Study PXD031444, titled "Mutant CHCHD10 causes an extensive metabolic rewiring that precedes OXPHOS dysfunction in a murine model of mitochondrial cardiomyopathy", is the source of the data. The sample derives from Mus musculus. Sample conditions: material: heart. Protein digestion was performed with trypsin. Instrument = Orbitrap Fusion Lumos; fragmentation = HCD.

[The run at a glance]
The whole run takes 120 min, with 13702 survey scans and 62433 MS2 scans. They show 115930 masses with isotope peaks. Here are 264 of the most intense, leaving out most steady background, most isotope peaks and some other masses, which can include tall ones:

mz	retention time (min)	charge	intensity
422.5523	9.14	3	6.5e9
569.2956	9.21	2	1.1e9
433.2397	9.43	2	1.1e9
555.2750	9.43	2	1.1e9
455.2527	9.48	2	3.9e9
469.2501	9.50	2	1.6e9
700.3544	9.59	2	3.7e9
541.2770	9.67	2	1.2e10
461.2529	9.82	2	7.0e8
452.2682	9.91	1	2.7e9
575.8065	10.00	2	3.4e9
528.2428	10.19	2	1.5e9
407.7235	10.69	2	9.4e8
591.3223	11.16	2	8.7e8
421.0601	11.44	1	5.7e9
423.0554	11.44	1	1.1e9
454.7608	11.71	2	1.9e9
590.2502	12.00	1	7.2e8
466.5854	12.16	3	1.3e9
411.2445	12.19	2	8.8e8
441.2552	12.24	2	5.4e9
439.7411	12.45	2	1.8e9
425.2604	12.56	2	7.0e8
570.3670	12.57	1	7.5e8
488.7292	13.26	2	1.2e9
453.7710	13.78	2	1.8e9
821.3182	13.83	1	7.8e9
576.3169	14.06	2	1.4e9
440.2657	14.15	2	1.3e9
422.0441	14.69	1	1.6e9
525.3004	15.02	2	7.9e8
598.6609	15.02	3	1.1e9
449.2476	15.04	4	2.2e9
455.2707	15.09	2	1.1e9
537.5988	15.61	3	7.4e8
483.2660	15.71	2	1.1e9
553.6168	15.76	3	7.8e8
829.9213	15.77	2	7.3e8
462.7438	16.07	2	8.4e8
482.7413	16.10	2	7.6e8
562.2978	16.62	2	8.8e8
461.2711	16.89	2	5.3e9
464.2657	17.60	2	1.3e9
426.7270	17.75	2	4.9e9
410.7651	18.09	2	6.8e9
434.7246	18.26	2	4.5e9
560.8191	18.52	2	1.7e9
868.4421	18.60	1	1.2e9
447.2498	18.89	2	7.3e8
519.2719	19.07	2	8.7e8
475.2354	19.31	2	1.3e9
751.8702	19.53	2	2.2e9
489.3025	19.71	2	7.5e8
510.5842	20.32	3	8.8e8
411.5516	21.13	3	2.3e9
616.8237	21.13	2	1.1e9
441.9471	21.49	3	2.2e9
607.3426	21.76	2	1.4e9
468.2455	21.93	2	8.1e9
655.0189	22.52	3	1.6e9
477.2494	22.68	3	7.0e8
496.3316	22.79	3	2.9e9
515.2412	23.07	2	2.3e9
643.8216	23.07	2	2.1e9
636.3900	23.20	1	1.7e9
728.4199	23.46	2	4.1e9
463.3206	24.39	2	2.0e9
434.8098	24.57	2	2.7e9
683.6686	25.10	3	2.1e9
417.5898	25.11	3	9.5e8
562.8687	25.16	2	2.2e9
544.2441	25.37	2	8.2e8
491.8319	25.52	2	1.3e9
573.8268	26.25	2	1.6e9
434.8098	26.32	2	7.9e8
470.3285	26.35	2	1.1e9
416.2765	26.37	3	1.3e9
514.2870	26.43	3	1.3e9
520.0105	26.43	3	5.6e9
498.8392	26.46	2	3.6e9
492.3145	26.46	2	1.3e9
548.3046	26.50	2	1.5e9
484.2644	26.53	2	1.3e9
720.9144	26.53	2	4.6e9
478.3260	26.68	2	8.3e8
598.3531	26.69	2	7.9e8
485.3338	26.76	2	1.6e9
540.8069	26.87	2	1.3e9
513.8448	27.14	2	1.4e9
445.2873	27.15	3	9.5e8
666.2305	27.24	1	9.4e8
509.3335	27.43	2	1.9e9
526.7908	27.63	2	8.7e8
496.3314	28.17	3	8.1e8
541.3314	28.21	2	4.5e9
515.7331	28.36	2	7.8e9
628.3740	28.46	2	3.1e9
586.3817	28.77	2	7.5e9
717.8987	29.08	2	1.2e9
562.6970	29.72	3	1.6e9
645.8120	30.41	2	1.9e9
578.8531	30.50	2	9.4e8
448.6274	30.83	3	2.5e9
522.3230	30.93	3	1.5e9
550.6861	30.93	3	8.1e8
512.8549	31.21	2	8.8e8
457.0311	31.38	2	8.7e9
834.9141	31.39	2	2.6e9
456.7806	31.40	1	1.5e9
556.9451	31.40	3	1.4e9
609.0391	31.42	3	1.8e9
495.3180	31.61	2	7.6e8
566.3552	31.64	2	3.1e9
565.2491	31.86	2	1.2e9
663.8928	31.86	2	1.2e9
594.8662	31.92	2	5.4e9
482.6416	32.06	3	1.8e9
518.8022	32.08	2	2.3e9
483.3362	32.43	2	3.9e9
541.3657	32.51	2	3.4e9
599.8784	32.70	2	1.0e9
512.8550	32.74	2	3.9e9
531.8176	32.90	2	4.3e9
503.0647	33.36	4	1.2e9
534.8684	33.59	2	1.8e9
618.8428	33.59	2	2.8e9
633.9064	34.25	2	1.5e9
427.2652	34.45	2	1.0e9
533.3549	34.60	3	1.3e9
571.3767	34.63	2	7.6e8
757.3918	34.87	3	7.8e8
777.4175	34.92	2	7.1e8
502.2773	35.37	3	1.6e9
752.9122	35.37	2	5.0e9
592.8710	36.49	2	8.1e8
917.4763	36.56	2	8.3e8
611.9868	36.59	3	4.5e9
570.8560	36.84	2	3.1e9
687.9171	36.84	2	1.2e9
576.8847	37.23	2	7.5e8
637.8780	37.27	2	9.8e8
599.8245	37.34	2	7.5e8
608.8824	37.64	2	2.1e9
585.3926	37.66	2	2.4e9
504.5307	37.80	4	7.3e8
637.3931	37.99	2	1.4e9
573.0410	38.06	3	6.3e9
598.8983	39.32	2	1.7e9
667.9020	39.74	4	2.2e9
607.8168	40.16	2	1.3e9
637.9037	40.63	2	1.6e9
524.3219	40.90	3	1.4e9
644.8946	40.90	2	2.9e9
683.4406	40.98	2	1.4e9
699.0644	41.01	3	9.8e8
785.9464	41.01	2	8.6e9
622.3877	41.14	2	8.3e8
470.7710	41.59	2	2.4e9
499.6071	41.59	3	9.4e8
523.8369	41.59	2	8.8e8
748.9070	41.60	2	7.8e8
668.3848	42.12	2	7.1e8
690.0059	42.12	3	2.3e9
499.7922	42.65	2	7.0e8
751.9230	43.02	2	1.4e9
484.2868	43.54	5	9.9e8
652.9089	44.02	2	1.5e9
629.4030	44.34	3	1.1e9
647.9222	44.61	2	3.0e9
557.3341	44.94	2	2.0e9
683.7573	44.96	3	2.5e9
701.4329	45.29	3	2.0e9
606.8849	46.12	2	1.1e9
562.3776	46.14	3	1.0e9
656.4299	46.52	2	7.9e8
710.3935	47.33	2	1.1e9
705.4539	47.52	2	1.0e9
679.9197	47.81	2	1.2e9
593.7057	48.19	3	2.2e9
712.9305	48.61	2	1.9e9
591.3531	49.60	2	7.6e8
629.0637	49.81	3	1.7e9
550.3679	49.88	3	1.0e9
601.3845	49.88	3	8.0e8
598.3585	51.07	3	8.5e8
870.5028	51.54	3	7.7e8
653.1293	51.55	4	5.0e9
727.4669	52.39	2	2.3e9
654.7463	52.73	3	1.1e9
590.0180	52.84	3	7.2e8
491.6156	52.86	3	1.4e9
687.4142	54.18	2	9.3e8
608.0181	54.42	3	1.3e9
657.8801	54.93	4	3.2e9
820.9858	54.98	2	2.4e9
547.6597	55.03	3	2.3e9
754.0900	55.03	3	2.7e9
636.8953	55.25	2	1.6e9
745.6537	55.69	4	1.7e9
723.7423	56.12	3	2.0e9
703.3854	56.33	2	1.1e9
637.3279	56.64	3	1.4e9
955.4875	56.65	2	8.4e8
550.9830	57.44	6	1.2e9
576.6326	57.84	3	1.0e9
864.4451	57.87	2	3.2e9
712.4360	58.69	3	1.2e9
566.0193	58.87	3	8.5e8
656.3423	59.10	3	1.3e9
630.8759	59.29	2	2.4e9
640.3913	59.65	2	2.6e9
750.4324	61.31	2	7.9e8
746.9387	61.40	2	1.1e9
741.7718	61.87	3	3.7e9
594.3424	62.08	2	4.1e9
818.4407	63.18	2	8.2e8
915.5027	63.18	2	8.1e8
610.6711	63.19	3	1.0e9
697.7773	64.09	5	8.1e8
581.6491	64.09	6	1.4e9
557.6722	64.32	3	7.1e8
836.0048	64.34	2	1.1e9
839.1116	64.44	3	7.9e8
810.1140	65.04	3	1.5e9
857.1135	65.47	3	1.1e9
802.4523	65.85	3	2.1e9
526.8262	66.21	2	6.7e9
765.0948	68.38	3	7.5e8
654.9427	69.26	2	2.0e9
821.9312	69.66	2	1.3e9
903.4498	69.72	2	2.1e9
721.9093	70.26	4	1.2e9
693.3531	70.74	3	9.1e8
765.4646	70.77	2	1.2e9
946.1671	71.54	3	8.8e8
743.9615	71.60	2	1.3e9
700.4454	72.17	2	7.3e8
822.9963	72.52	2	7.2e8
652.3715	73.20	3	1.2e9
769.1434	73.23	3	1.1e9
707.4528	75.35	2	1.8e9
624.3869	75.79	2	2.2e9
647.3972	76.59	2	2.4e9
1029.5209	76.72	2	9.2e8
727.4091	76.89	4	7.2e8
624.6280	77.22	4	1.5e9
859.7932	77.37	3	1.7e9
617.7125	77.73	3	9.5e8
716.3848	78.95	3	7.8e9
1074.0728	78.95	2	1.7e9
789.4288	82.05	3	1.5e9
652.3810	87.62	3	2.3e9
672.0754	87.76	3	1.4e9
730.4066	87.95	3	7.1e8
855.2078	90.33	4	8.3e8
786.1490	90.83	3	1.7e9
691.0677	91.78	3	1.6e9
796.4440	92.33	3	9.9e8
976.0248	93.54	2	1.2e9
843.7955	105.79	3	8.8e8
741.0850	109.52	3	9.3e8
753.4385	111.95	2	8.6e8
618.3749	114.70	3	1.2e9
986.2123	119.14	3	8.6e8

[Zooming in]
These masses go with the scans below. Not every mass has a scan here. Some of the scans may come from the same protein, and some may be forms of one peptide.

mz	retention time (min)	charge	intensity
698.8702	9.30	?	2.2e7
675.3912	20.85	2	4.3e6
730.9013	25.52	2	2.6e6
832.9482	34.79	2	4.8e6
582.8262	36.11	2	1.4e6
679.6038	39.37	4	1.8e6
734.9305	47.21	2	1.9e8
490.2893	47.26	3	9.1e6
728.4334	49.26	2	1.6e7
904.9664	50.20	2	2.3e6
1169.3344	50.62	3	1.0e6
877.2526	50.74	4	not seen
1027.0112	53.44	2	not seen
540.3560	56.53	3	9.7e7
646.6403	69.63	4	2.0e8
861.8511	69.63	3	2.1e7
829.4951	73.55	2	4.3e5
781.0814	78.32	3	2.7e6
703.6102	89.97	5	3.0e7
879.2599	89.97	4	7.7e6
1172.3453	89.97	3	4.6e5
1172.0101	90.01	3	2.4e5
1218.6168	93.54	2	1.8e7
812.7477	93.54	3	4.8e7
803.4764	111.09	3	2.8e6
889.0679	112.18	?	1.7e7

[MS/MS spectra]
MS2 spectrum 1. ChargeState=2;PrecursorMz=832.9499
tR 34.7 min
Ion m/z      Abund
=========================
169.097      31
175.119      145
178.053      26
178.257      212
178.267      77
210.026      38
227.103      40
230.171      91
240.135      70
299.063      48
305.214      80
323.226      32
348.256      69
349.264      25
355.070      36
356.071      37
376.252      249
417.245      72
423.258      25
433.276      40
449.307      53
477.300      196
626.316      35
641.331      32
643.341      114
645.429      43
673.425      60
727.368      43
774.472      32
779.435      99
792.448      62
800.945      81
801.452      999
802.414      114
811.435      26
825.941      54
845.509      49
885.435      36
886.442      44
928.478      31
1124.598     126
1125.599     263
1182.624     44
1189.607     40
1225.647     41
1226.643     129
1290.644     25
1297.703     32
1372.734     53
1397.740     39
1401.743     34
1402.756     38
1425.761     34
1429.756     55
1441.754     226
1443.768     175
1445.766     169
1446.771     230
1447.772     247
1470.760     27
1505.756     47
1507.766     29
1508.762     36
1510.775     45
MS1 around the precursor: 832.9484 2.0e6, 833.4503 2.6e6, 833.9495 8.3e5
Plausible peptides: {"[TMTpro]-ATPVTM[Oxidation]TPEIER": "very high, 99%"}
From: Nebulette (Nebl, B7ZCI2)
Fragment ions: 376.252 = b1, 477.300 = b2, 175.119 = y1, 1124.598 = y10-CH4SO, 643.341 = y5, 800.945 = p-CH4SO^2, 305.214 = tag ion, 417.245 = y3, 348.256 = a1, 673.425 = b4, 449.307 = a2, 727.368 = y6-NH3, 645.429 = a4, 1225.647 = y11-CH4SO, 626.316 = y5-NH3, 774.472 = b5, 928.478 = y8-CH4SO

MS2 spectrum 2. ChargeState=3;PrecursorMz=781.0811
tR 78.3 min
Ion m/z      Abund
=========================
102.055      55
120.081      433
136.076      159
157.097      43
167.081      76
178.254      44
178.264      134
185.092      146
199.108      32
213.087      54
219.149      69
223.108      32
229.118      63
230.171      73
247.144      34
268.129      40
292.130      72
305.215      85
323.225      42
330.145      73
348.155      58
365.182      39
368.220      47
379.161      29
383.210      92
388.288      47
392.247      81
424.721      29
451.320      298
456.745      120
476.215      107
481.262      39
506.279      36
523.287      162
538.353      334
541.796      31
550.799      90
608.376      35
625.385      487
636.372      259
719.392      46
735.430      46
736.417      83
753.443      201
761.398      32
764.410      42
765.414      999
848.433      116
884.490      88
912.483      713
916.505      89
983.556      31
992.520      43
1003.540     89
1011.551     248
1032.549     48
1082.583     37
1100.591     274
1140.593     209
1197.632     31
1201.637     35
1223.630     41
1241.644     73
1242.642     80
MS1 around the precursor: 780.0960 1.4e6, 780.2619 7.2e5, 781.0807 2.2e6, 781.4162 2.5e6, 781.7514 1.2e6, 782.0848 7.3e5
Plausible peptides: {"[TMTpro]-SMLEFVETPSYQSSK[TMTpro]": "very high, 99%"}
From: Nebulette (Nebl, B7ZCI2)
Fragment ions: 765.414 = b4, 912.483 = b5, 625.385 = y3, 120.081 = immonium F, 538.353 = y2, 451.320 = y1, 1100.591 = y7, 636.372 = b3, 1011.551 = b6, 1140.593 = b7, 753.443 = y4, 523.287 = b2, 136.076 = immonium Y, 185.092 = PS internal, 476.215 = PSYQ internal, 550.799 = y7^2, 1003.540 = y6, 916.505 = y5, 884.490 = a5, 305.215 = tag ion, 736.417 = y4-NH3, 392.247 = b1, 1242.642 = b8 M+1, 167.081 = PS-H2O internal, 1241.644 = b8, 330.145 = PSY-H2O internal, 292.130 = YQ internal, 219.149 = FV-CO internal, 229.118 = VE internal, 348.155 = PSY internal, 102.055 = immonium E, 368.220 = y4-H2O^2, 735.430 = y4-H2O, 157.097 = PS-CO internal, 1223.630 = b8-H2O, 1082.583 = y7-H2O, 608.376 = a3, 1201.637 = y8, 247.144 = FV internal, 199.108 = TP internal, 983.556 = a6, 541.796 = y7-H2O^2, 379.161 = SYQ internal

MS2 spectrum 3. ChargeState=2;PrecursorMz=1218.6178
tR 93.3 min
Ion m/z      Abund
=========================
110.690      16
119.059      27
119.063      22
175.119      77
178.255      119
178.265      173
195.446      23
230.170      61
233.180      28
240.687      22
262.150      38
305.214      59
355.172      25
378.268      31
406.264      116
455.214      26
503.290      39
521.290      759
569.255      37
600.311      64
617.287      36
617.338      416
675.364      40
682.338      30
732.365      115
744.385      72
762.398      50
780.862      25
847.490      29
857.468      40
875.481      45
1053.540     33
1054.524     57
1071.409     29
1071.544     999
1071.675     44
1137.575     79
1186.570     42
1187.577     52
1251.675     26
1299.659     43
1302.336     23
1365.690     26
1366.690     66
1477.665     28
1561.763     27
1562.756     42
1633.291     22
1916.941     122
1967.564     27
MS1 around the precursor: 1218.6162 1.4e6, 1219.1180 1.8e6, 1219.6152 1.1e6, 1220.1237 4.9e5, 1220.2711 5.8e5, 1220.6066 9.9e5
Plausible peptides: {"[TMTpro]-TDPGSIFDIDPLEDNIQSR": "very high, 99%"}
From: Nebulette (Nebl, B7ZCI2)
Fragment ions: 1071.544 = y9, 521.290 = b2, 617.338 = y5, 406.264 = b1, 732.365 = y6, 1137.575 = b8, 175.119 = y1, 744.385 = b5-H2O, 600.311 = y5-NH3, 305.214 = tag ion, 1054.524 = y9-NH3, 1187.577 = y10 M+1, 762.398 = b5, 875.481 = b6, 1299.659 = y11, 1562.756 = y13 M+1, 1186.570 = y10, 675.364 = b4, 857.468 = b6-H2O, 503.290 = y4, 262.150 = y2, 569.255 = PLEDN internal, 1053.540 = y9-H2O, 378.268 = a1, 682.338 = PLEDNI internal, 847.490 = a6, 1561.763 = y13, 1365.690 = b10, 455.214 = DPLE internal

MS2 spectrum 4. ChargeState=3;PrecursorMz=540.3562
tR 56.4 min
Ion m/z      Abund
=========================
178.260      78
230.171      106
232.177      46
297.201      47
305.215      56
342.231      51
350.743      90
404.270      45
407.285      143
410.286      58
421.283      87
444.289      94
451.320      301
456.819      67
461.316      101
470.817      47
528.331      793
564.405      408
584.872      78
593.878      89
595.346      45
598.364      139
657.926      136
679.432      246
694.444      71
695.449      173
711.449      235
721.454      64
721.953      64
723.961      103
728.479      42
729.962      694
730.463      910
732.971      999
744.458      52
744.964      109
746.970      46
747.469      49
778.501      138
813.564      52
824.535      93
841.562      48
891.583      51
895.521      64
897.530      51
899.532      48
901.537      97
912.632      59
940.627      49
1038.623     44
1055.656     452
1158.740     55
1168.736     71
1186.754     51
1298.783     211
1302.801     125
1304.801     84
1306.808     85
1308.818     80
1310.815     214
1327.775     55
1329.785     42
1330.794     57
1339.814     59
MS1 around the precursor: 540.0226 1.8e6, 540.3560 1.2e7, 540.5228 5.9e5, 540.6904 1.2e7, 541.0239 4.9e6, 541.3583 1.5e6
Plausible peptides: {"[TMTpro]-RPGIIVDLK[TMTpro]": "very high, 99%"}
From: Nebulette (Nebl, B7ZCI2)
Fragment ions: 528.331 = b7^2, 1055.656 = b7, 564.405 = y2, 451.320 = y1, 679.432 = y3, 711.449 = b4-NH3, 598.364 = b3-NH3, 778.501 = y4, 461.316 = b1, 824.535 = b5-NH3, 421.283 = b5^2, 584.872 = b8^2, 1168.736 = b8, 912.632 = a6, 305.215 = tag ion, 1158.740 = y8, 813.564 = a5, 891.583 = y5, 940.627 = b6, 841.562 = b5, 470.817 = b6^2, 595.346 = PGIIVD internal, 1038.623 = b7-NH3, 728.479 = b4

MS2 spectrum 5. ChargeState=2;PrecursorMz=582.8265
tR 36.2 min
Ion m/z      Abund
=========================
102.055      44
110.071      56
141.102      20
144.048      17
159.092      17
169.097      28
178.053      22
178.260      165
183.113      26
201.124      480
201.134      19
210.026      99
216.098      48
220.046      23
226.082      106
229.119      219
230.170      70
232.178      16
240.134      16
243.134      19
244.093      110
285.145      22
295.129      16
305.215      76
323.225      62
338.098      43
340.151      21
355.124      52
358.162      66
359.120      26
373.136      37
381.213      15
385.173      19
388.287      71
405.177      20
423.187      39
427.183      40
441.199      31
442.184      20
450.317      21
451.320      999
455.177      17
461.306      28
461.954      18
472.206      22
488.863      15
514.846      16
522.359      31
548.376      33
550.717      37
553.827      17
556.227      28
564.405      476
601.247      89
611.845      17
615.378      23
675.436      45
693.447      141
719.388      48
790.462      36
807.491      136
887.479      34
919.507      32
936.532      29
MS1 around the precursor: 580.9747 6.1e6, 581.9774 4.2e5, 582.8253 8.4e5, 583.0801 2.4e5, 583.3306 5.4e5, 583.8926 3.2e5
Plausible peptides: {"DLENEIK[TMTpro]": "very high, 98%"}
From: Nebulette (Nebl, B7ZCI2)
Fragment ions: 451.320 = y1, 201.124 = a2, 564.405 = y2, 229.119 = b2, 693.447 = y3, 807.491 = y4, 244.093 = EN internal, 226.082 = EN-H2O internal, 601.247 = b5, 305.215 = tag ion, 358.162 = b3, 355.124 = ENE-H2O internal, 216.098 = EN-CO internal, 675.436 = y3-H2O, 102.055 = immonium E, 373.136 = ENE internal, 790.462 = y4-NH3, 919.507 = y5-NH3, 936.532 = y5, 472.206 = b4, 340.151 = b3-H2O, 243.134 = LE internal, 455.177 = b4-NH3

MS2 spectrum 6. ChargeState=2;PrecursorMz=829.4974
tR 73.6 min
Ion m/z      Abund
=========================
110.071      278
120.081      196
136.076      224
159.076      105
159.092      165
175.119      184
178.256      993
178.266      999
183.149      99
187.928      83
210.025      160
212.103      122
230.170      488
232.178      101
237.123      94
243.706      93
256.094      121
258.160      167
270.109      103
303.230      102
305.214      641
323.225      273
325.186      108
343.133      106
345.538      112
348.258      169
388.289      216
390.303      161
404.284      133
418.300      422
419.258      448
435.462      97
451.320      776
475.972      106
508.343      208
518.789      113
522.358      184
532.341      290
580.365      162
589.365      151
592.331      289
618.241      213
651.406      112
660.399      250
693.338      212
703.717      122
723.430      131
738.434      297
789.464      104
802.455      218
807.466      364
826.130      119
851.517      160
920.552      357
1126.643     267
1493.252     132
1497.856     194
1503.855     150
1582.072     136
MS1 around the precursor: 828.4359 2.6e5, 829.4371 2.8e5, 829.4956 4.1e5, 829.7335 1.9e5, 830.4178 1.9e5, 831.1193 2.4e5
Plausible peptides: {"[TMTpro]-NIGAFISEAK[TMTpro]": "very high, 99%"}
From: Nebulette (Nebl, B7ZCI2)
Fragment ions: 451.320 = y1, 305.214 = tag ion, 419.258 = b1, 807.466 = b5, 920.552 = b6, 738.434 = y4, 532.341 = b2, 1126.643 = y8, 660.399 = b4, 120.081 = immonium F, 522.358 = y2, 851.517 = y5, 589.365 = b3, 651.406 = y3, 789.464 = b5-H2O

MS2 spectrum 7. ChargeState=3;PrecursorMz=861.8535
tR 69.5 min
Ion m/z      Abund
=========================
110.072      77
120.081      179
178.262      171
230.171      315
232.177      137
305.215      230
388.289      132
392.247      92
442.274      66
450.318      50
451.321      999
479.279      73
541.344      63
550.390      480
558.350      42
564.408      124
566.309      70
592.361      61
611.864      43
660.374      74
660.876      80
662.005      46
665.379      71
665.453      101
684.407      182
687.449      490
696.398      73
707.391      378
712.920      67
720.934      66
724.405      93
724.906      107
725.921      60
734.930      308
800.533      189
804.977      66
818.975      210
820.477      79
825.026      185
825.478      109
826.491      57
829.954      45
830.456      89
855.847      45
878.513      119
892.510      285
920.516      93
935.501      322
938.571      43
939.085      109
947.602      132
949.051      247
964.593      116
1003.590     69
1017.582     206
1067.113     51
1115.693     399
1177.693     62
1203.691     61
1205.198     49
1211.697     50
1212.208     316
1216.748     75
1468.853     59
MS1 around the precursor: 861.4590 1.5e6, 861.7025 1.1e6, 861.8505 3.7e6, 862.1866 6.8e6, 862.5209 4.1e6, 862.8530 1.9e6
Plausible peptides: {"[TMTpro]-SSLDLDK[TMTpro]TPAFLHVK[TMTpro]": "very high, 99%"}
From: Nebulette (Nebl, B7ZCI2)
Fragment ions: 451.321 = y1, 687.449 = y3, 550.390 = y2, 1115.693 = y7, 707.391 = b4, 935.501 = b6, 734.930 = b8^2, 892.510 = b11^2, 949.051 = b12^2, 305.215 = tag ion, 818.975 = b10^2, 1017.582 = b13^2, 800.533 = y4, 825.026 = y9^2, 684.407 = b7^2, 120.081 = immonium F, 947.602 = y5, 939.085 = y11^2, 392.247 = b1, 820.477 = b5, 110.072 = immonium H, 1216.748 = y8, 479.279 = b2, 665.379 = PAFLHV internal, 566.309 = PAFLH internal, 592.361 = b3, 725.921 = b8-H2O^2, 1468.853 = b8, 1067.113 = b14^2, 855.847 = p-H2O^3, 558.350 = y7^2

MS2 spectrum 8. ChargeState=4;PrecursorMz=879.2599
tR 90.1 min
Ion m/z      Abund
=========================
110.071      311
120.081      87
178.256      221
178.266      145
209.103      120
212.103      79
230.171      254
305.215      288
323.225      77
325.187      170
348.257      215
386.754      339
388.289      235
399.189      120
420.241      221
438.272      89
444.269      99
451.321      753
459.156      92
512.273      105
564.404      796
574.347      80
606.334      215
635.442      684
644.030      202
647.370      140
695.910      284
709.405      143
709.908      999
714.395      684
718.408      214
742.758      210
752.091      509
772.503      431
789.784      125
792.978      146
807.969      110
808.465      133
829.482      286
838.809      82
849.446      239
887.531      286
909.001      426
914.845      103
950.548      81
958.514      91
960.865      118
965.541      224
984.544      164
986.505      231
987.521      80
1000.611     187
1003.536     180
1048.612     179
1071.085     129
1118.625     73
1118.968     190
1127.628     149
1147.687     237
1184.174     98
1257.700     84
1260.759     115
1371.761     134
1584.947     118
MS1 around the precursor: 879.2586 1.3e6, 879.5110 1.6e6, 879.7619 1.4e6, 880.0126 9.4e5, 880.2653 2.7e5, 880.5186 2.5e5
Plausible peptides: {"[TMTpro]-DVQAMHK[TMTpro]PVSDLPNLLFLDHALK[TMTpro]": "very high, 99%"}
From: Nebulette (Nebl, B7ZCI2)
Fragment ions: 709.908 = b7^2, 564.404 = y2, 451.321 = y1, 635.442 = y3, 714.395 = b14^3, 752.091 = b15^3, 772.503 = y4, 909.001 = b11^2, 386.754 = y4^2, 110.071 = immonium H, 305.215 = tag ion, 887.531 = y5, 849.446 = b5, 1147.687 = y7, 986.505 = b6, 965.541 = b12^2, 420.241 = b1, 606.334 = b11^3, 718.408 = b4, 644.030 = b12^3, 1000.611 = y6, 1048.612 = y16^2, 325.187 = LPN internal, 1127.628 = b15^2, 792.978 = y11^2, 647.370 = b3, 1371.761 = b19^2, 808.465 = b9^2 M+1, 1071.085 = b14^2, 789.784 = b16^3, 209.103 = HA internal, 399.189 = PVSD internal, 1584.947 = y11, 1260.759 = y8, 807.969 = b9^2, 512.273 = PVSDL internal, 914.845 = b19^3, 444.269 = y5^2, 1184.174 = b16^2, 958.514 = a6, 438.272 = LPNL internal, 120.081 = immonium F, 1257.700 = b17^2, 838.809 = b17^3, 950.548 = y14^2, 574.347 = y7^2, 212.103 = PN internal, 1118.625 = b15-H2O^2

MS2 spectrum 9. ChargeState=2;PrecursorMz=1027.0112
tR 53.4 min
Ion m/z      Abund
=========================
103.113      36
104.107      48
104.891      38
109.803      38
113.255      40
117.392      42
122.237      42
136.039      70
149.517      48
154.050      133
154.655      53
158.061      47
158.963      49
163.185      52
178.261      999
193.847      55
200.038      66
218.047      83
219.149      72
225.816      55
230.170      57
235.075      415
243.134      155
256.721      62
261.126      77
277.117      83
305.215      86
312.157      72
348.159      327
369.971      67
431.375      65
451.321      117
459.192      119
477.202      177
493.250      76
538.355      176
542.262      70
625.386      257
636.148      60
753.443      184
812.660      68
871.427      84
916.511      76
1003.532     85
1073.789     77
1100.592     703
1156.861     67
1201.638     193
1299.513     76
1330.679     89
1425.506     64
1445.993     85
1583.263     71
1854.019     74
Compared with scan 2, the neutral mass is about 288.21 Da lighter. Shared peaks include scan 2's y1, y2, y3, y4, y5, y6, y7 and y8. Moved by the same mass: that scan's b2 to 235.075, b3 to 348.159, b4 to 477.202.
Plausible peptides: {"SM[Oxidation]LEFVETPSYQSSK[TMTpro]": "very high, 99%"}
From: Nebulette (Nebl, B7ZCI2)
Fragment ions: 1100.592 = y7, 235.075 = b2, 348.159 = b3, 625.386 = y3, 1201.638 = y8, 753.443 = y4, 477.202 = b4, 538.355 = y2, 243.134 = LE internal, 459.192 = b4-H2O, 451.321 = y1, 1330.679 = y9, 305.215 = tag ion, 1003.532 = y6, 277.117 = EF internal, 261.126 = M[Oxidation]L internal, 916.511 = y5

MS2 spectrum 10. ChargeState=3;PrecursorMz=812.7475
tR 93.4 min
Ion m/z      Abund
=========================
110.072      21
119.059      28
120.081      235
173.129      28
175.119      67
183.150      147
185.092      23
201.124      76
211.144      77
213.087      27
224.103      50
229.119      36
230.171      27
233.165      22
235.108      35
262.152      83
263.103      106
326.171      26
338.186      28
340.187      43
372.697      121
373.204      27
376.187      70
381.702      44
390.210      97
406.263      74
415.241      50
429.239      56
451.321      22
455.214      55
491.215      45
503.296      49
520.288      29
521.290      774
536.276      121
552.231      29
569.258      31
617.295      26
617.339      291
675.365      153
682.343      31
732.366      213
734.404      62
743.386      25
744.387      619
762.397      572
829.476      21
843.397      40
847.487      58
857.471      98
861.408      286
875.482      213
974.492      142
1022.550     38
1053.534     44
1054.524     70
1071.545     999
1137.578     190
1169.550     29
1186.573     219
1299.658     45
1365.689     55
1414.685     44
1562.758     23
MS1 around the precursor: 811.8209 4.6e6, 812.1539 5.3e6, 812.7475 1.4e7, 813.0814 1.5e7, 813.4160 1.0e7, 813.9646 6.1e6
Same neutral mass as scan 3, at another charge and at about the same time. The peaks in common include scan 3's y1, y2, y4, y5, y6, y9, y10 and y11.
Plausible peptides: {"[TMTpro]-TDPGSIFDIDPLEDNIQSR": "very high, 99%"}
From: Nebulette (Nebl, B7ZCI2)
Fragment ions: 1071.545 = y9, 521.290 = b2, 744.387 = b5-H2O, 762.397 = b5, 617.339 = y5, 861.408 = y7, 120.081 = immonium F, 1186.573 = y10, 732.366 = y6, 875.482 = b6, 1137.578 = b8, 675.365 = b4, 183.150 = PL-CO internal, 974.492 = y8, 536.276 = y9^2, 263.103 = FD internal, 857.471 = b6-H2O, 390.210 = y3, 262.152 = y2, 211.144 = PL internal, 201.124 = SI internal, 406.263 = b1, 376.187 = IFD internal, 1054.524 = y9-NH3, 175.119 = y1, 734.404 = a5, 847.487 = a6, 455.214 = DPLE internal, 1365.689 = b10, 503.296 = y4, 491.215 = FDID internal, 1299.658 = y11, 1414.685 = y12, 1053.534 = y9-H2O, 340.187 = PLE internal, 843.397 = y7-H2O, 1022.550 = b7, 229.119 = DI internal, 235.108 = FD-CO internal, 682.343 = PLEDNI internal, 569.258 = PLEDN internal, 1169.550 = y10-NH3, 173.129 = SI-CO internal, 213.087 = DP internal, 326.171 = IDP internal, 617.295 = PGSIFD internal, 185.092 = DP-CO internal

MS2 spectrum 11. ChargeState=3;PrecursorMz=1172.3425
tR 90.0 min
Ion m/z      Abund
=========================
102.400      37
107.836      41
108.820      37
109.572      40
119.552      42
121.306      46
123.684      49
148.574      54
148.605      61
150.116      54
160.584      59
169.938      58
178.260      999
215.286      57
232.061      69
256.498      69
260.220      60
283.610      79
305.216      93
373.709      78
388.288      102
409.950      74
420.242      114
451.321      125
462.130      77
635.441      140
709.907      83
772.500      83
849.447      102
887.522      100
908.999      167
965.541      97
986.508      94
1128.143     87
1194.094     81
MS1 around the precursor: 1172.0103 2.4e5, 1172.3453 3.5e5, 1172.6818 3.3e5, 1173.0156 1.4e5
Plausible peptides: {"[TMTpro]-DVQAMHK[TMTpro]PVSDLPNLLFLDHALK[TMTpro] selected as M+1": "high, 85%", "[TMTpro]-DVQAMHK[TMTpro]PVSDLPN[Deamidated]LLFLDHALK[TMTpro]": "very low, 5%"}
Either deamidation, or the instrument picked a heavier isotope.
From: Nebulette (Nebl, B7ZCI2)
Fragment ions for the leading candidate: 908.999 = b11^2, 635.441 = y3, 451.321 = y1, 420.242 = b1, 849.447 = b5, 887.522 = y5, 965.541 = b12^2, 986.508 = b6, 305.216 = tag ion, 772.500 = y4, 709.907 = b7^2

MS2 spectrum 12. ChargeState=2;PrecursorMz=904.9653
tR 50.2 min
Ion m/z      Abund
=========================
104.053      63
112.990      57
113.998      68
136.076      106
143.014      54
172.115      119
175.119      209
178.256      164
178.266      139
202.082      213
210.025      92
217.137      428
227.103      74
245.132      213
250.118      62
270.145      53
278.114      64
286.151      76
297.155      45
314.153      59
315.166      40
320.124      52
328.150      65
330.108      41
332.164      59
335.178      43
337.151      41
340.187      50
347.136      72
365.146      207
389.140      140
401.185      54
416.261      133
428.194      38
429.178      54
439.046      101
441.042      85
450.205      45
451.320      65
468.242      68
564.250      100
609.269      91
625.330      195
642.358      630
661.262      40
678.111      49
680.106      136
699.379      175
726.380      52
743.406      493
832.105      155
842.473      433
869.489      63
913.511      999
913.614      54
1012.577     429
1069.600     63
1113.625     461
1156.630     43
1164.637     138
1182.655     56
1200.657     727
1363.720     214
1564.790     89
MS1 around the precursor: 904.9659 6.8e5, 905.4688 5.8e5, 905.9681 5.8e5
Plausible peptides: {"MLSNYSTVAVTPEIQR": "very high, 99%"}
From: Nebulette (Nebl, B7ZCI2)
Fragment ions: 913.511 = y8, 1200.657 = y11, 642.358 = y5, 743.406 = y6, 1113.625 = y10, 842.473 = y7, 1012.577 = y9, 217.137 = a2, 1363.720 = y12, 245.132 = b2, 202.082 = SN internal, 175.119 = y1, 365.146 = SNY internal, 625.330 = y5-NH3, 416.261 = y3, 136.076 = immonium Y, 609.269 = b5, 1564.790 = y14, 286.151 = y2-NH3, 227.103 = PE internal, 347.136 = SNY-H2O internal, 468.242 = PEIQ internal, 328.150 = TPE internal, 278.114 = NY internal, 104.053 = immonium M, 250.118 = NY-CO internal, 332.164 = b3, 314.153 = b3-H2O, 1182.655 = y11-H2O, 429.178 = b4-NH3, 726.380 = y6-NH3, 340.187 = PEI internal, 297.155 = LSN-H2O internal, 315.166 = LSN internal, 428.194 = b4-H2O

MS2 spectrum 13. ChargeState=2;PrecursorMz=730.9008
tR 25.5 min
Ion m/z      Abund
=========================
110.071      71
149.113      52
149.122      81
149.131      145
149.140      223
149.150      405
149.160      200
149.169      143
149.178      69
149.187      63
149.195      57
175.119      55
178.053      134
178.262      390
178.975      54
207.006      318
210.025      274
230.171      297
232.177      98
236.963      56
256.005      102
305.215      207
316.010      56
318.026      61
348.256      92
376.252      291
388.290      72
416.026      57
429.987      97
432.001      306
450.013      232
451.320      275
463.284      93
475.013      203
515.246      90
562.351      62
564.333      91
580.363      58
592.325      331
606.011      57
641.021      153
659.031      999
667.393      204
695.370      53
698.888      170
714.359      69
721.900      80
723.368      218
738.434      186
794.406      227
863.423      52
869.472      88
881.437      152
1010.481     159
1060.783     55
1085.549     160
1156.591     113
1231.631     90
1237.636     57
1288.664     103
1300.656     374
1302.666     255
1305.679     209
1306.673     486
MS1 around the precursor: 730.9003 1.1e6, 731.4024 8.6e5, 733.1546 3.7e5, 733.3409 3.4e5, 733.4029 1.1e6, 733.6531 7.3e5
Plausible peptides: {"[TMTpro]-ASEMASEK[TMTpro]": "very high, 99%"}
From: Nebulette (Nebl, B7ZCI2)
Fragment ions: 592.325 = b3, 376.252 = b1, 451.320 = y1, 794.406 = b5, 723.368 = b4, 305.215 = tag ion, 667.393 = y3, 738.434 = y4, 1085.549 = y7, 1010.481 = b7, 881.437 = b6, 463.284 = b2, 348.256 = a1, 564.333 = a3, 869.472 = y5, 721.900 = p-H2O^2, 562.351 = y2-H2O, 580.363 = y2, 695.370 = a4, 863.423 = b6-H2O

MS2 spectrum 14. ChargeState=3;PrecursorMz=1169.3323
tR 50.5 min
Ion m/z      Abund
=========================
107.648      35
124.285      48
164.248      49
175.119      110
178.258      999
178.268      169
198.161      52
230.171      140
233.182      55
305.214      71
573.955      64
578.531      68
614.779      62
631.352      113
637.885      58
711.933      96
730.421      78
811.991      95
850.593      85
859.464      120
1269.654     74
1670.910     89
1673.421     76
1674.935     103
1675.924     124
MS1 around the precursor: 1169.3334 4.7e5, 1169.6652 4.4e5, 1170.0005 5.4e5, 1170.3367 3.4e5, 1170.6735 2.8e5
Plausible peptides: {"[TMTpro]-IK[TMTpro]TTQQNISNVSYK[TMTpro]EEVGAGTAVR": "high, 90%"}
From: Nebulette (Nebl, B7ZCI2)
Fragment ions: 859.464 = y9, 631.352 = y7, 175.119 = y1, 711.933 = b7^2, 811.991 = b9^2, 1670.910 = y13, 850.593 = b2, 730.421 = y8, 1269.654 = y21-NH3^2, 305.214 = tag ion

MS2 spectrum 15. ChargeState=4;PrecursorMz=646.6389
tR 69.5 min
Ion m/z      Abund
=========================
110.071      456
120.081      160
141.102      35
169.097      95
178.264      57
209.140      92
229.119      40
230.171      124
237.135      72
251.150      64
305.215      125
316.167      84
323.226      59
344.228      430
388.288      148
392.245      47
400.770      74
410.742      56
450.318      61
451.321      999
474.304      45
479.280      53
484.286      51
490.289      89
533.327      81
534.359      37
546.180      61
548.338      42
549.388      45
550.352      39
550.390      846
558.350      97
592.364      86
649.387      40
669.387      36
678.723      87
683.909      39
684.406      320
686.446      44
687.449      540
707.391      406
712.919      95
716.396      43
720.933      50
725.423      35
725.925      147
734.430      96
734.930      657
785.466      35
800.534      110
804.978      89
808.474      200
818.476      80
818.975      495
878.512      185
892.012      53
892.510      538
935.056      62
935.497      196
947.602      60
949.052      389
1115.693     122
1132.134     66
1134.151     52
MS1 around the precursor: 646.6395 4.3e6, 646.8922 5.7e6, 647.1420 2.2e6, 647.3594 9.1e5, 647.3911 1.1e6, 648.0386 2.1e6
The same neutral mass as scan 7, at another charge and at about the same time. Recurring here: scan 7's b12^2, y1, y2, y3, y4, y5, y7 and y7^2.
Plausible peptides: {"[TMTpro]-SSLDLDK[TMTpro]TPAFLHVK[TMTpro]": "very high, 99%"}
From: Nebulette (Nebl, B7ZCI2)
Fragment ions: 451.321 = y1, 550.390 = y2, 734.930 = b8^2, 687.449 = y3, 892.510 = b11^2, 818.975 = b10^2, 110.071 = immonium H, 344.228 = y3^2, 707.391 = b4, 949.052 = b12^2, 684.406 = b7^2, 935.497 = b6, 120.081 = immonium F, 725.925 = b8-H2O^2, 305.215 = tag ion, 1115.693 = y7, 800.534 = y4, 558.350 = y7^2, 169.097 = PA internal, 209.140 = HV-CO internal, 678.723 = b13^3, 592.364 = b3, 316.167 = PAF internal, 400.770 = y4^2, 237.135 = HV internal, 251.150 = LH internal, 947.602 = y5, 479.280 = b2, 392.245 = b1, 474.304 = y5^2, 548.338 = DK[TMTpro] internal, 649.387 = DK[TMTpro]T internal, 229.119 = LD internal, 550.352 = y9^3, 534.359 = K[TMTpro]T internal, 141.102 = PA-CO internal

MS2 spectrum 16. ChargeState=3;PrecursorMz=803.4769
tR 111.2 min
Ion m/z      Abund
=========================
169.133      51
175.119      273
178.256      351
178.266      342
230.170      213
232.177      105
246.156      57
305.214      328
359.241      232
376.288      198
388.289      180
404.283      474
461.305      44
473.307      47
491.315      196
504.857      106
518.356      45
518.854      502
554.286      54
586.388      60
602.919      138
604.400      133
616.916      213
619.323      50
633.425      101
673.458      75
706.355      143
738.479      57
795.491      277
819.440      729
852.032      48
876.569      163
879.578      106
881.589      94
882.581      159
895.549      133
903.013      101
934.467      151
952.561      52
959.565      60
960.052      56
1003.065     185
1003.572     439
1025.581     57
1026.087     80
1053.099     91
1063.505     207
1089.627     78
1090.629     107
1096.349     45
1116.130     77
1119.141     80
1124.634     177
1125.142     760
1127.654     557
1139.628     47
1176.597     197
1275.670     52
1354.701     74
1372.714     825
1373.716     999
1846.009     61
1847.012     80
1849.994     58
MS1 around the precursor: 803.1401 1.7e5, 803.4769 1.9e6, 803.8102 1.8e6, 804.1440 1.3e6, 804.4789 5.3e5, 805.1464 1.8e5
Plausible peptides: {"[TMTpro]-VSLK[TMTpro]PVIEDLSMELAR": "very high, 99%"}
From: Nebulette (Nebl, B7ZCI2)
Fragment ions: 1373.716 = y12 M+1, 1372.714 = y12, 819.440 = y7, 518.854 = b4^2, 404.283 = b1, 1003.572 = y15^2 M+1, 305.214 = tag ion, 795.491 = b9^2, 175.119 = y1, 359.241 = y3, 616.916 = b6^2, 1063.505 = y9, 376.288 = a1, 1176.597 = y10, 491.315 = b2, 1003.065 = y15^2, 934.467 = y8, 706.355 = y6, 895.549 = b11^2, 604.400 = b3, 633.425 = SLK[TMTpro] internal, 903.013 = y13^2, 673.458 = b7^2, 1354.701 = y12-H2O, 586.388 = b3-H2O, 246.156 = y2, 554.286 = PVIED internal, 1275.670 = y11, 952.561 = b12-NH3^2, 619.323 = y5, 852.032 = b10^2, 473.307 = b2-H2O

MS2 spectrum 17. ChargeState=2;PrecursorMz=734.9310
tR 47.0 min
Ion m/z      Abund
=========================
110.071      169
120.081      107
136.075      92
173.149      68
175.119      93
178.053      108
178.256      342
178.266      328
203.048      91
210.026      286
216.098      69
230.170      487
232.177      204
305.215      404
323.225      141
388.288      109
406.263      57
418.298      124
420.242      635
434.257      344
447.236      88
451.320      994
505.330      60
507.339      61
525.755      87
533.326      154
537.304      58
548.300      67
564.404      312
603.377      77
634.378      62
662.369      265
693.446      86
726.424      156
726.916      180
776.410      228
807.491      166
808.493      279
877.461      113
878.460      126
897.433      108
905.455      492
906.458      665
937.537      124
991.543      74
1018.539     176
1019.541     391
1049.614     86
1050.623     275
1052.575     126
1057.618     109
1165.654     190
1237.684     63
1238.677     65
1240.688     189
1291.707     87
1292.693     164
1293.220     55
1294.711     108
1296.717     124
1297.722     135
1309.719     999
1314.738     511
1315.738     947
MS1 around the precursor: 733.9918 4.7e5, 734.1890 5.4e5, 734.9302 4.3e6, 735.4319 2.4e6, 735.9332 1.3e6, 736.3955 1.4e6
Compared with scan 5, this peptide measures about 304.21 Da heavier. Recurring here: scan 5's y1, y2, y3 and y4. Shifted by that mass: that scan's b2 to 533.326, b3 to 662.369, b4 to 776.410, b5 to 905.455.
Plausible peptides: {"[TMTpro]-DLENEIK[TMTpro]": "very high, 99%"}
From: Nebulette (Nebl, B7ZCI2)
Fragment ions: 451.320 = y1, 420.242 = b1, 905.455 = b5, 305.215 = tag ion, 564.404 = y2, 662.369 = b3, 776.410 = b4, 1018.539 = b6, 807.491 = y4, 533.326 = b2, 878.460 = a5 M+1, 877.461 = a5, 1049.614 = y6, 693.446 = y3, 634.378 = a3, 505.330 = a2

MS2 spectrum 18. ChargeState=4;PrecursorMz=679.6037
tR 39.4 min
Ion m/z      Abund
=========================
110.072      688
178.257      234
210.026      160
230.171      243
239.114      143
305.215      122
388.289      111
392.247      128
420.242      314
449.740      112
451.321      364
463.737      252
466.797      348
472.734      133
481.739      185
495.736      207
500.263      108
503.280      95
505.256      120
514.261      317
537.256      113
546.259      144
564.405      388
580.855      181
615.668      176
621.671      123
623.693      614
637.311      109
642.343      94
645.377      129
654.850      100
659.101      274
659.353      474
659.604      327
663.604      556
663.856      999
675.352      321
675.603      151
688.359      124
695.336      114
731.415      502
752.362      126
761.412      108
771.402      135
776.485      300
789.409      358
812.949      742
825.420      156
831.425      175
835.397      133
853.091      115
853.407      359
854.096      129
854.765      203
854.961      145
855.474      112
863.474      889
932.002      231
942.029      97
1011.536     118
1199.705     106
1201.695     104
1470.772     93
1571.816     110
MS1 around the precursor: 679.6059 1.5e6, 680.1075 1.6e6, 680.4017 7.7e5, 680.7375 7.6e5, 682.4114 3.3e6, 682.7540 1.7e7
Plausible peptides: {"[TMTpro]-DM[Oxidation]QGTHTYTAELDRPDIK[TMTpro]": "very high, 99%"}
From: Nebulette (Nebl, B7ZCI2)
Fragment ions: 663.856 = p-CH4SO^4 M+1, 863.474 = y12^2, 812.949 = y11^2, 110.072 = immonium H, 663.604 = p-CH4SO^4, 731.415 = y10^2, 564.405 = y2, 451.321 = y1, 853.407 = b5, 789.409 = b5-CH4SO, 466.797 = y5^2, 675.352 = p-NH3^4, 514.261 = ELDR internal, 420.242 = b1, 776.485 = y4, 932.002 = y13^2, 495.736 = b6^2, 580.855 = y7^2, 675.603 = p-NH3^4 M+1, 854.961 = y12-NH3^2, 546.259 = b7^2, 239.114 = TH internal, 835.397 = b5-H2O, 645.377 = y8^2, 392.247 = a1, 752.362 = b4, 688.359 = b4-CH4SO, 621.671 = y13^3, 305.215 = tag ion, 695.336 = b3, 537.256 = b7-H2O^2, 503.280 = b2-CH4SO

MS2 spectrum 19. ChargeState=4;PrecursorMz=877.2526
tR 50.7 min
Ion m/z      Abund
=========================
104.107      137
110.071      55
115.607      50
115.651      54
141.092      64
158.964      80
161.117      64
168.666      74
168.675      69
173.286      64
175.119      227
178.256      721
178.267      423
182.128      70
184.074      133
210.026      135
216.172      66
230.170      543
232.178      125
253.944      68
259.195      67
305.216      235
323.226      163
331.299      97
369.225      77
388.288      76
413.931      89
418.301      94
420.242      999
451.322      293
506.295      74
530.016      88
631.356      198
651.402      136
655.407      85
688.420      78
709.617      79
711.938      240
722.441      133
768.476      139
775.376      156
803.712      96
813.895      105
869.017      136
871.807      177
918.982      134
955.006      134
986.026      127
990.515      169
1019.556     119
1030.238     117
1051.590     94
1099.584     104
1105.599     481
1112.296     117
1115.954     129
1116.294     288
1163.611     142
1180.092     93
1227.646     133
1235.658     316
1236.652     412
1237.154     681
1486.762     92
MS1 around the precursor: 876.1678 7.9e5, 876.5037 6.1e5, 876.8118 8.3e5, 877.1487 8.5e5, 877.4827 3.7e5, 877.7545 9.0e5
The same neutral mass as scan 14, at another charge and at about the same time. Recurring here: that scan's b7^2, y1 and y7.
Plausible peptides: {"[TMTpro]-IK[TMTpro]TTQQNISNVSYK[TMTpro]EEVGAGTAVR": "high, 90%"}
From: Nebulette (Nebl, B7ZCI2)
Fragment ions: 711.938 = b7^2, 305.216 = tag ion, 175.119 = y1, 631.356 = y7, 1163.611 = y19^2, 768.476 = b8^2, 869.017 = b10^2, 1227.646 = y20^2, 986.026 = y16^2, 1030.238 = y23^3, 1099.584 = y18^2, 418.301 = b1

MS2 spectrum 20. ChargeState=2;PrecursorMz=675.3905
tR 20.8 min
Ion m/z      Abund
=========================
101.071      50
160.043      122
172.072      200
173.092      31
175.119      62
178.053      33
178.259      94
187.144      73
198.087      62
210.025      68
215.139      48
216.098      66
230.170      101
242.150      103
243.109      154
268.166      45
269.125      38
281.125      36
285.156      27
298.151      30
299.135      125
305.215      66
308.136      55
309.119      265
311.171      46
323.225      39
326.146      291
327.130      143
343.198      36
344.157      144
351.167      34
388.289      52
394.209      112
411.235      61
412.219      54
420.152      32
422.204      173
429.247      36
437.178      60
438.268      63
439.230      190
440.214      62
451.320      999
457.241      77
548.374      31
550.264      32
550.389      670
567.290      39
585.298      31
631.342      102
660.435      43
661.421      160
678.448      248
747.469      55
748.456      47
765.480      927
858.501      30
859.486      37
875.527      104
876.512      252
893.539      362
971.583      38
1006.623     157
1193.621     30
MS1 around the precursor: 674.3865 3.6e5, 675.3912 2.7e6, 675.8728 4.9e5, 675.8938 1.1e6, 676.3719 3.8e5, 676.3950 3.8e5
Plausible peptides: {"GNATLQSQVK[TMTpro]": "very high, 99%"}
From: Nebulette (Nebl, B7ZCI2)
Fragment ions: 451.320 = y1, 765.480 = y4, 550.389 = y2, 893.539 = y5, 326.146 = b4-H2O, 876.512 = y5-NH3, 678.448 = y3, 172.072 = b2, 439.230 = b5-H2O, 661.421 = y3-NH3, 1006.623 = y6, 243.109 = b3, 344.157 = b4, 327.130 = b4-NH3, 875.527 = y5-H2O, 242.150 = LQ internal, 457.241 = b5, 187.144 = TL-CO internal, 305.215 = tag ion, 216.098 = QS internal, 438.268 = y5-H2O^2, 198.087 = QS-H2O internal, 440.214 = b5-NH3, 747.469 = y4-H2O, 101.071 = immonium Q, 215.139 = TL internal, 748.456 = y4-NH3, 660.435 = y3-H2O, 567.290 = b6-H2O, 429.247 = a5, 343.198 = TLQ internal, 585.298 = b6, 173.092 = AT internal

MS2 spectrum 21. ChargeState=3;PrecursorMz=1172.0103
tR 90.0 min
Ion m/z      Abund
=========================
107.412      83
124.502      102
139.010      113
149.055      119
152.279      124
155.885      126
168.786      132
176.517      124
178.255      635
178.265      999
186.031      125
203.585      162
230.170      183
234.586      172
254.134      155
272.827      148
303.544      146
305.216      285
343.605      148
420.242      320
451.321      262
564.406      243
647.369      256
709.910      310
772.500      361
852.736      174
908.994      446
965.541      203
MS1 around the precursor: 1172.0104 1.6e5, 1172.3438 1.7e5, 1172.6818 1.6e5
Same neutral mass as scan 8, in a different charge state and at about the same time. Shared peaks include scan 8's b1, b3, b7^2, b11^2, b12^2, y1, y2 and y4.
Plausible peptides: {"[TMTpro]-DVQAMHK[TMTpro]PVSDLPNLLFLDHALK[TMTpro]": "high, 90%"}
From: Nebulette (Nebl, B7ZCI2)
Fragment ions: 908.994 = b11^2, 772.500 = y4, 420.242 = b1, 709.910 = b7^2, 305.216 = tag ion, 451.321 = y1, 647.369 = b3, 564.406 = y2, 965.541 = b12^2

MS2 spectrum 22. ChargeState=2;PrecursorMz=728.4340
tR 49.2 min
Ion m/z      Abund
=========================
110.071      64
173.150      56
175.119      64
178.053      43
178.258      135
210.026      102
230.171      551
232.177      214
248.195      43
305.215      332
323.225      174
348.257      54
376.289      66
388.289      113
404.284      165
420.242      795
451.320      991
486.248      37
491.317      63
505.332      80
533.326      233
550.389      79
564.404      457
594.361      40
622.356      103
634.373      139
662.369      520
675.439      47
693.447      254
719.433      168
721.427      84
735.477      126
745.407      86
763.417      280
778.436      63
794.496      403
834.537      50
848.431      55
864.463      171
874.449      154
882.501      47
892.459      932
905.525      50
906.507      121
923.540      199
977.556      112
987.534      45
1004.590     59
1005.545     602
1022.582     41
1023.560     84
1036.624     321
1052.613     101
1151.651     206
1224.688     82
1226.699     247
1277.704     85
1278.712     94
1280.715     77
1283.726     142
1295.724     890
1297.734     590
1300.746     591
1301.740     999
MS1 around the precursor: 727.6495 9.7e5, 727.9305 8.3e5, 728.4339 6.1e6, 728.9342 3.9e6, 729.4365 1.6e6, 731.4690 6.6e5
Plausible peptides: {"[TMTpro]-DLETEIK[TMTpro]": "very high, 99%"}
From: Nebulette (Nebl, B7ZCI2)
Fragment ions: 451.320 = y1, 892.459 = b5, 420.242 = b1, 1005.545 = b6, 662.369 = b3, 564.404 = y2, 794.496 = y4, 305.215 = tag ion, 1036.624 = y6, 763.417 = b4, 693.447 = y3, 533.326 = b2, 923.540 = y5, 864.463 = a5, 719.433 = p-H2O^2, 874.449 = b5-H2O, 634.373 = a3, 906.507 = y5-NH3, 745.407 = b4-H2O, 505.332 = a2, 905.525 = y5-H2O, 675.439 = y3-H2O, 987.534 = b6-H2O
Apparently also in the isolation window: [TMTpro]-VSMVGQVK[TMTpro] (2+, m/z 728.45): 491.317 = b2, 550.389 = y2, 622.356 = b3, 721.427 = b4, 834.537 = y5, 1052.613 = y7

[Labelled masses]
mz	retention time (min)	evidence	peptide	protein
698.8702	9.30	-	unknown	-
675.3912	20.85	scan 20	GNATLQSQVK[TMTpro]	Nebl
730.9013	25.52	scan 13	[TMTpro]-ASEMASEK[TMTpro]	Nebl
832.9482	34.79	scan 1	[TMTpro]-ATPVTM[Oxidation]TPEIER	Nebl
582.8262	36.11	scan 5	DLENEIK[TMTpro]	Nebl
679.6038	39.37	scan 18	[TMTpro]-DM[Oxidation]QGTHTYTAELDRPDIK[TMTpro]	Nebl
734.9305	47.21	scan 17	[TMTpro]-DLENEIK[TMTpro]	Nebl
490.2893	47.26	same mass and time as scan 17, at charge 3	[TMTpro]-DLENEIK[TMTpro]	Nebl
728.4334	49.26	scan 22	[TMTpro]-DLETEIK[TMTpro]	Nebl
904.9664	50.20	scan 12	MLSNYSTVAVTPEIQR	Nebl
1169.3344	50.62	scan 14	[TMTpro]-IK[TMTpro]TTQQNISNVSYK[TMTpro]EEVGAGTAVR	Nebl
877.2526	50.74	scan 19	[TMTpro]-IK[TMTpro]TTQQNISNVSYK[TMTpro]EEVGAGTAVR	Nebl
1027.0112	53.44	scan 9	SM[Oxidation]LEFVETPSYQSSK[TMTpro]	Nebl
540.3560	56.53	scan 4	[TMTpro]-RPGIIVDLK[TMTpro]	Nebl
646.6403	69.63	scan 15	[TMTpro]-SSLDLDK[TMTpro]TPAFLHVK[TMTpro]	Nebl
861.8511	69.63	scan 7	[TMTpro]-SSLDLDK[TMTpro]TPAFLHVK[TMTpro]	Nebl
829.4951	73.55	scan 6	[TMTpro]-NIGAFISEAK[TMTpro]	Nebl
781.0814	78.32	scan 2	[TMTpro]-SMLEFVETPSYQSSK[TMTpro]	Nebl
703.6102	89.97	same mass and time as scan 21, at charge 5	[TMTpro]-DVQAMHK[TMTpro]PVSDLPNLLFLDHALK[TMTpro]	Nebl
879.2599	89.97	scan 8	[TMTpro]-DVQAMHK[TMTpro]PVSDLPNLLFLDHALK[TMTpro]	Nebl
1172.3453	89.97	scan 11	[TMTpro]-DVQAMHK[TMTpro]PVSDLPNLLFLDHALK[TMTpro] selected as M+1	Nebl
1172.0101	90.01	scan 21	[TMTpro]-DVQAMHK[TMTpro]PVSDLPNLLFLDHALK[TMTpro]	Nebl
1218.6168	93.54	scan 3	[TMTpro]-TDPGSIFDIDPLEDNIQSR	Nebl
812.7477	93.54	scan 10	[TMTpro]-TDPGSIFDIDPLEDNIQSR	Nebl
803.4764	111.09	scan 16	[TMTpro]-VSLK[TMTpro]PVIEDLSMELAR	Nebl
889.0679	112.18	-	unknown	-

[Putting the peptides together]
- Scans 1, 2, 3, 4, 5, 6, 7, 8, 9, 10, 11, 12, 13, 14, 15, 16, 17, 18, 19, 20, 21 and 22: 15 peptides of Nebulette (Nebl, B7ZCI2). These scans cover residues 28-43, 79-88, 166-183, 272-294, 329-338, 350-364, 387-401, 415-421, 440-447, 489-495, 567-606, 664-675, 834-842 and 846-864 of its 1014 residues.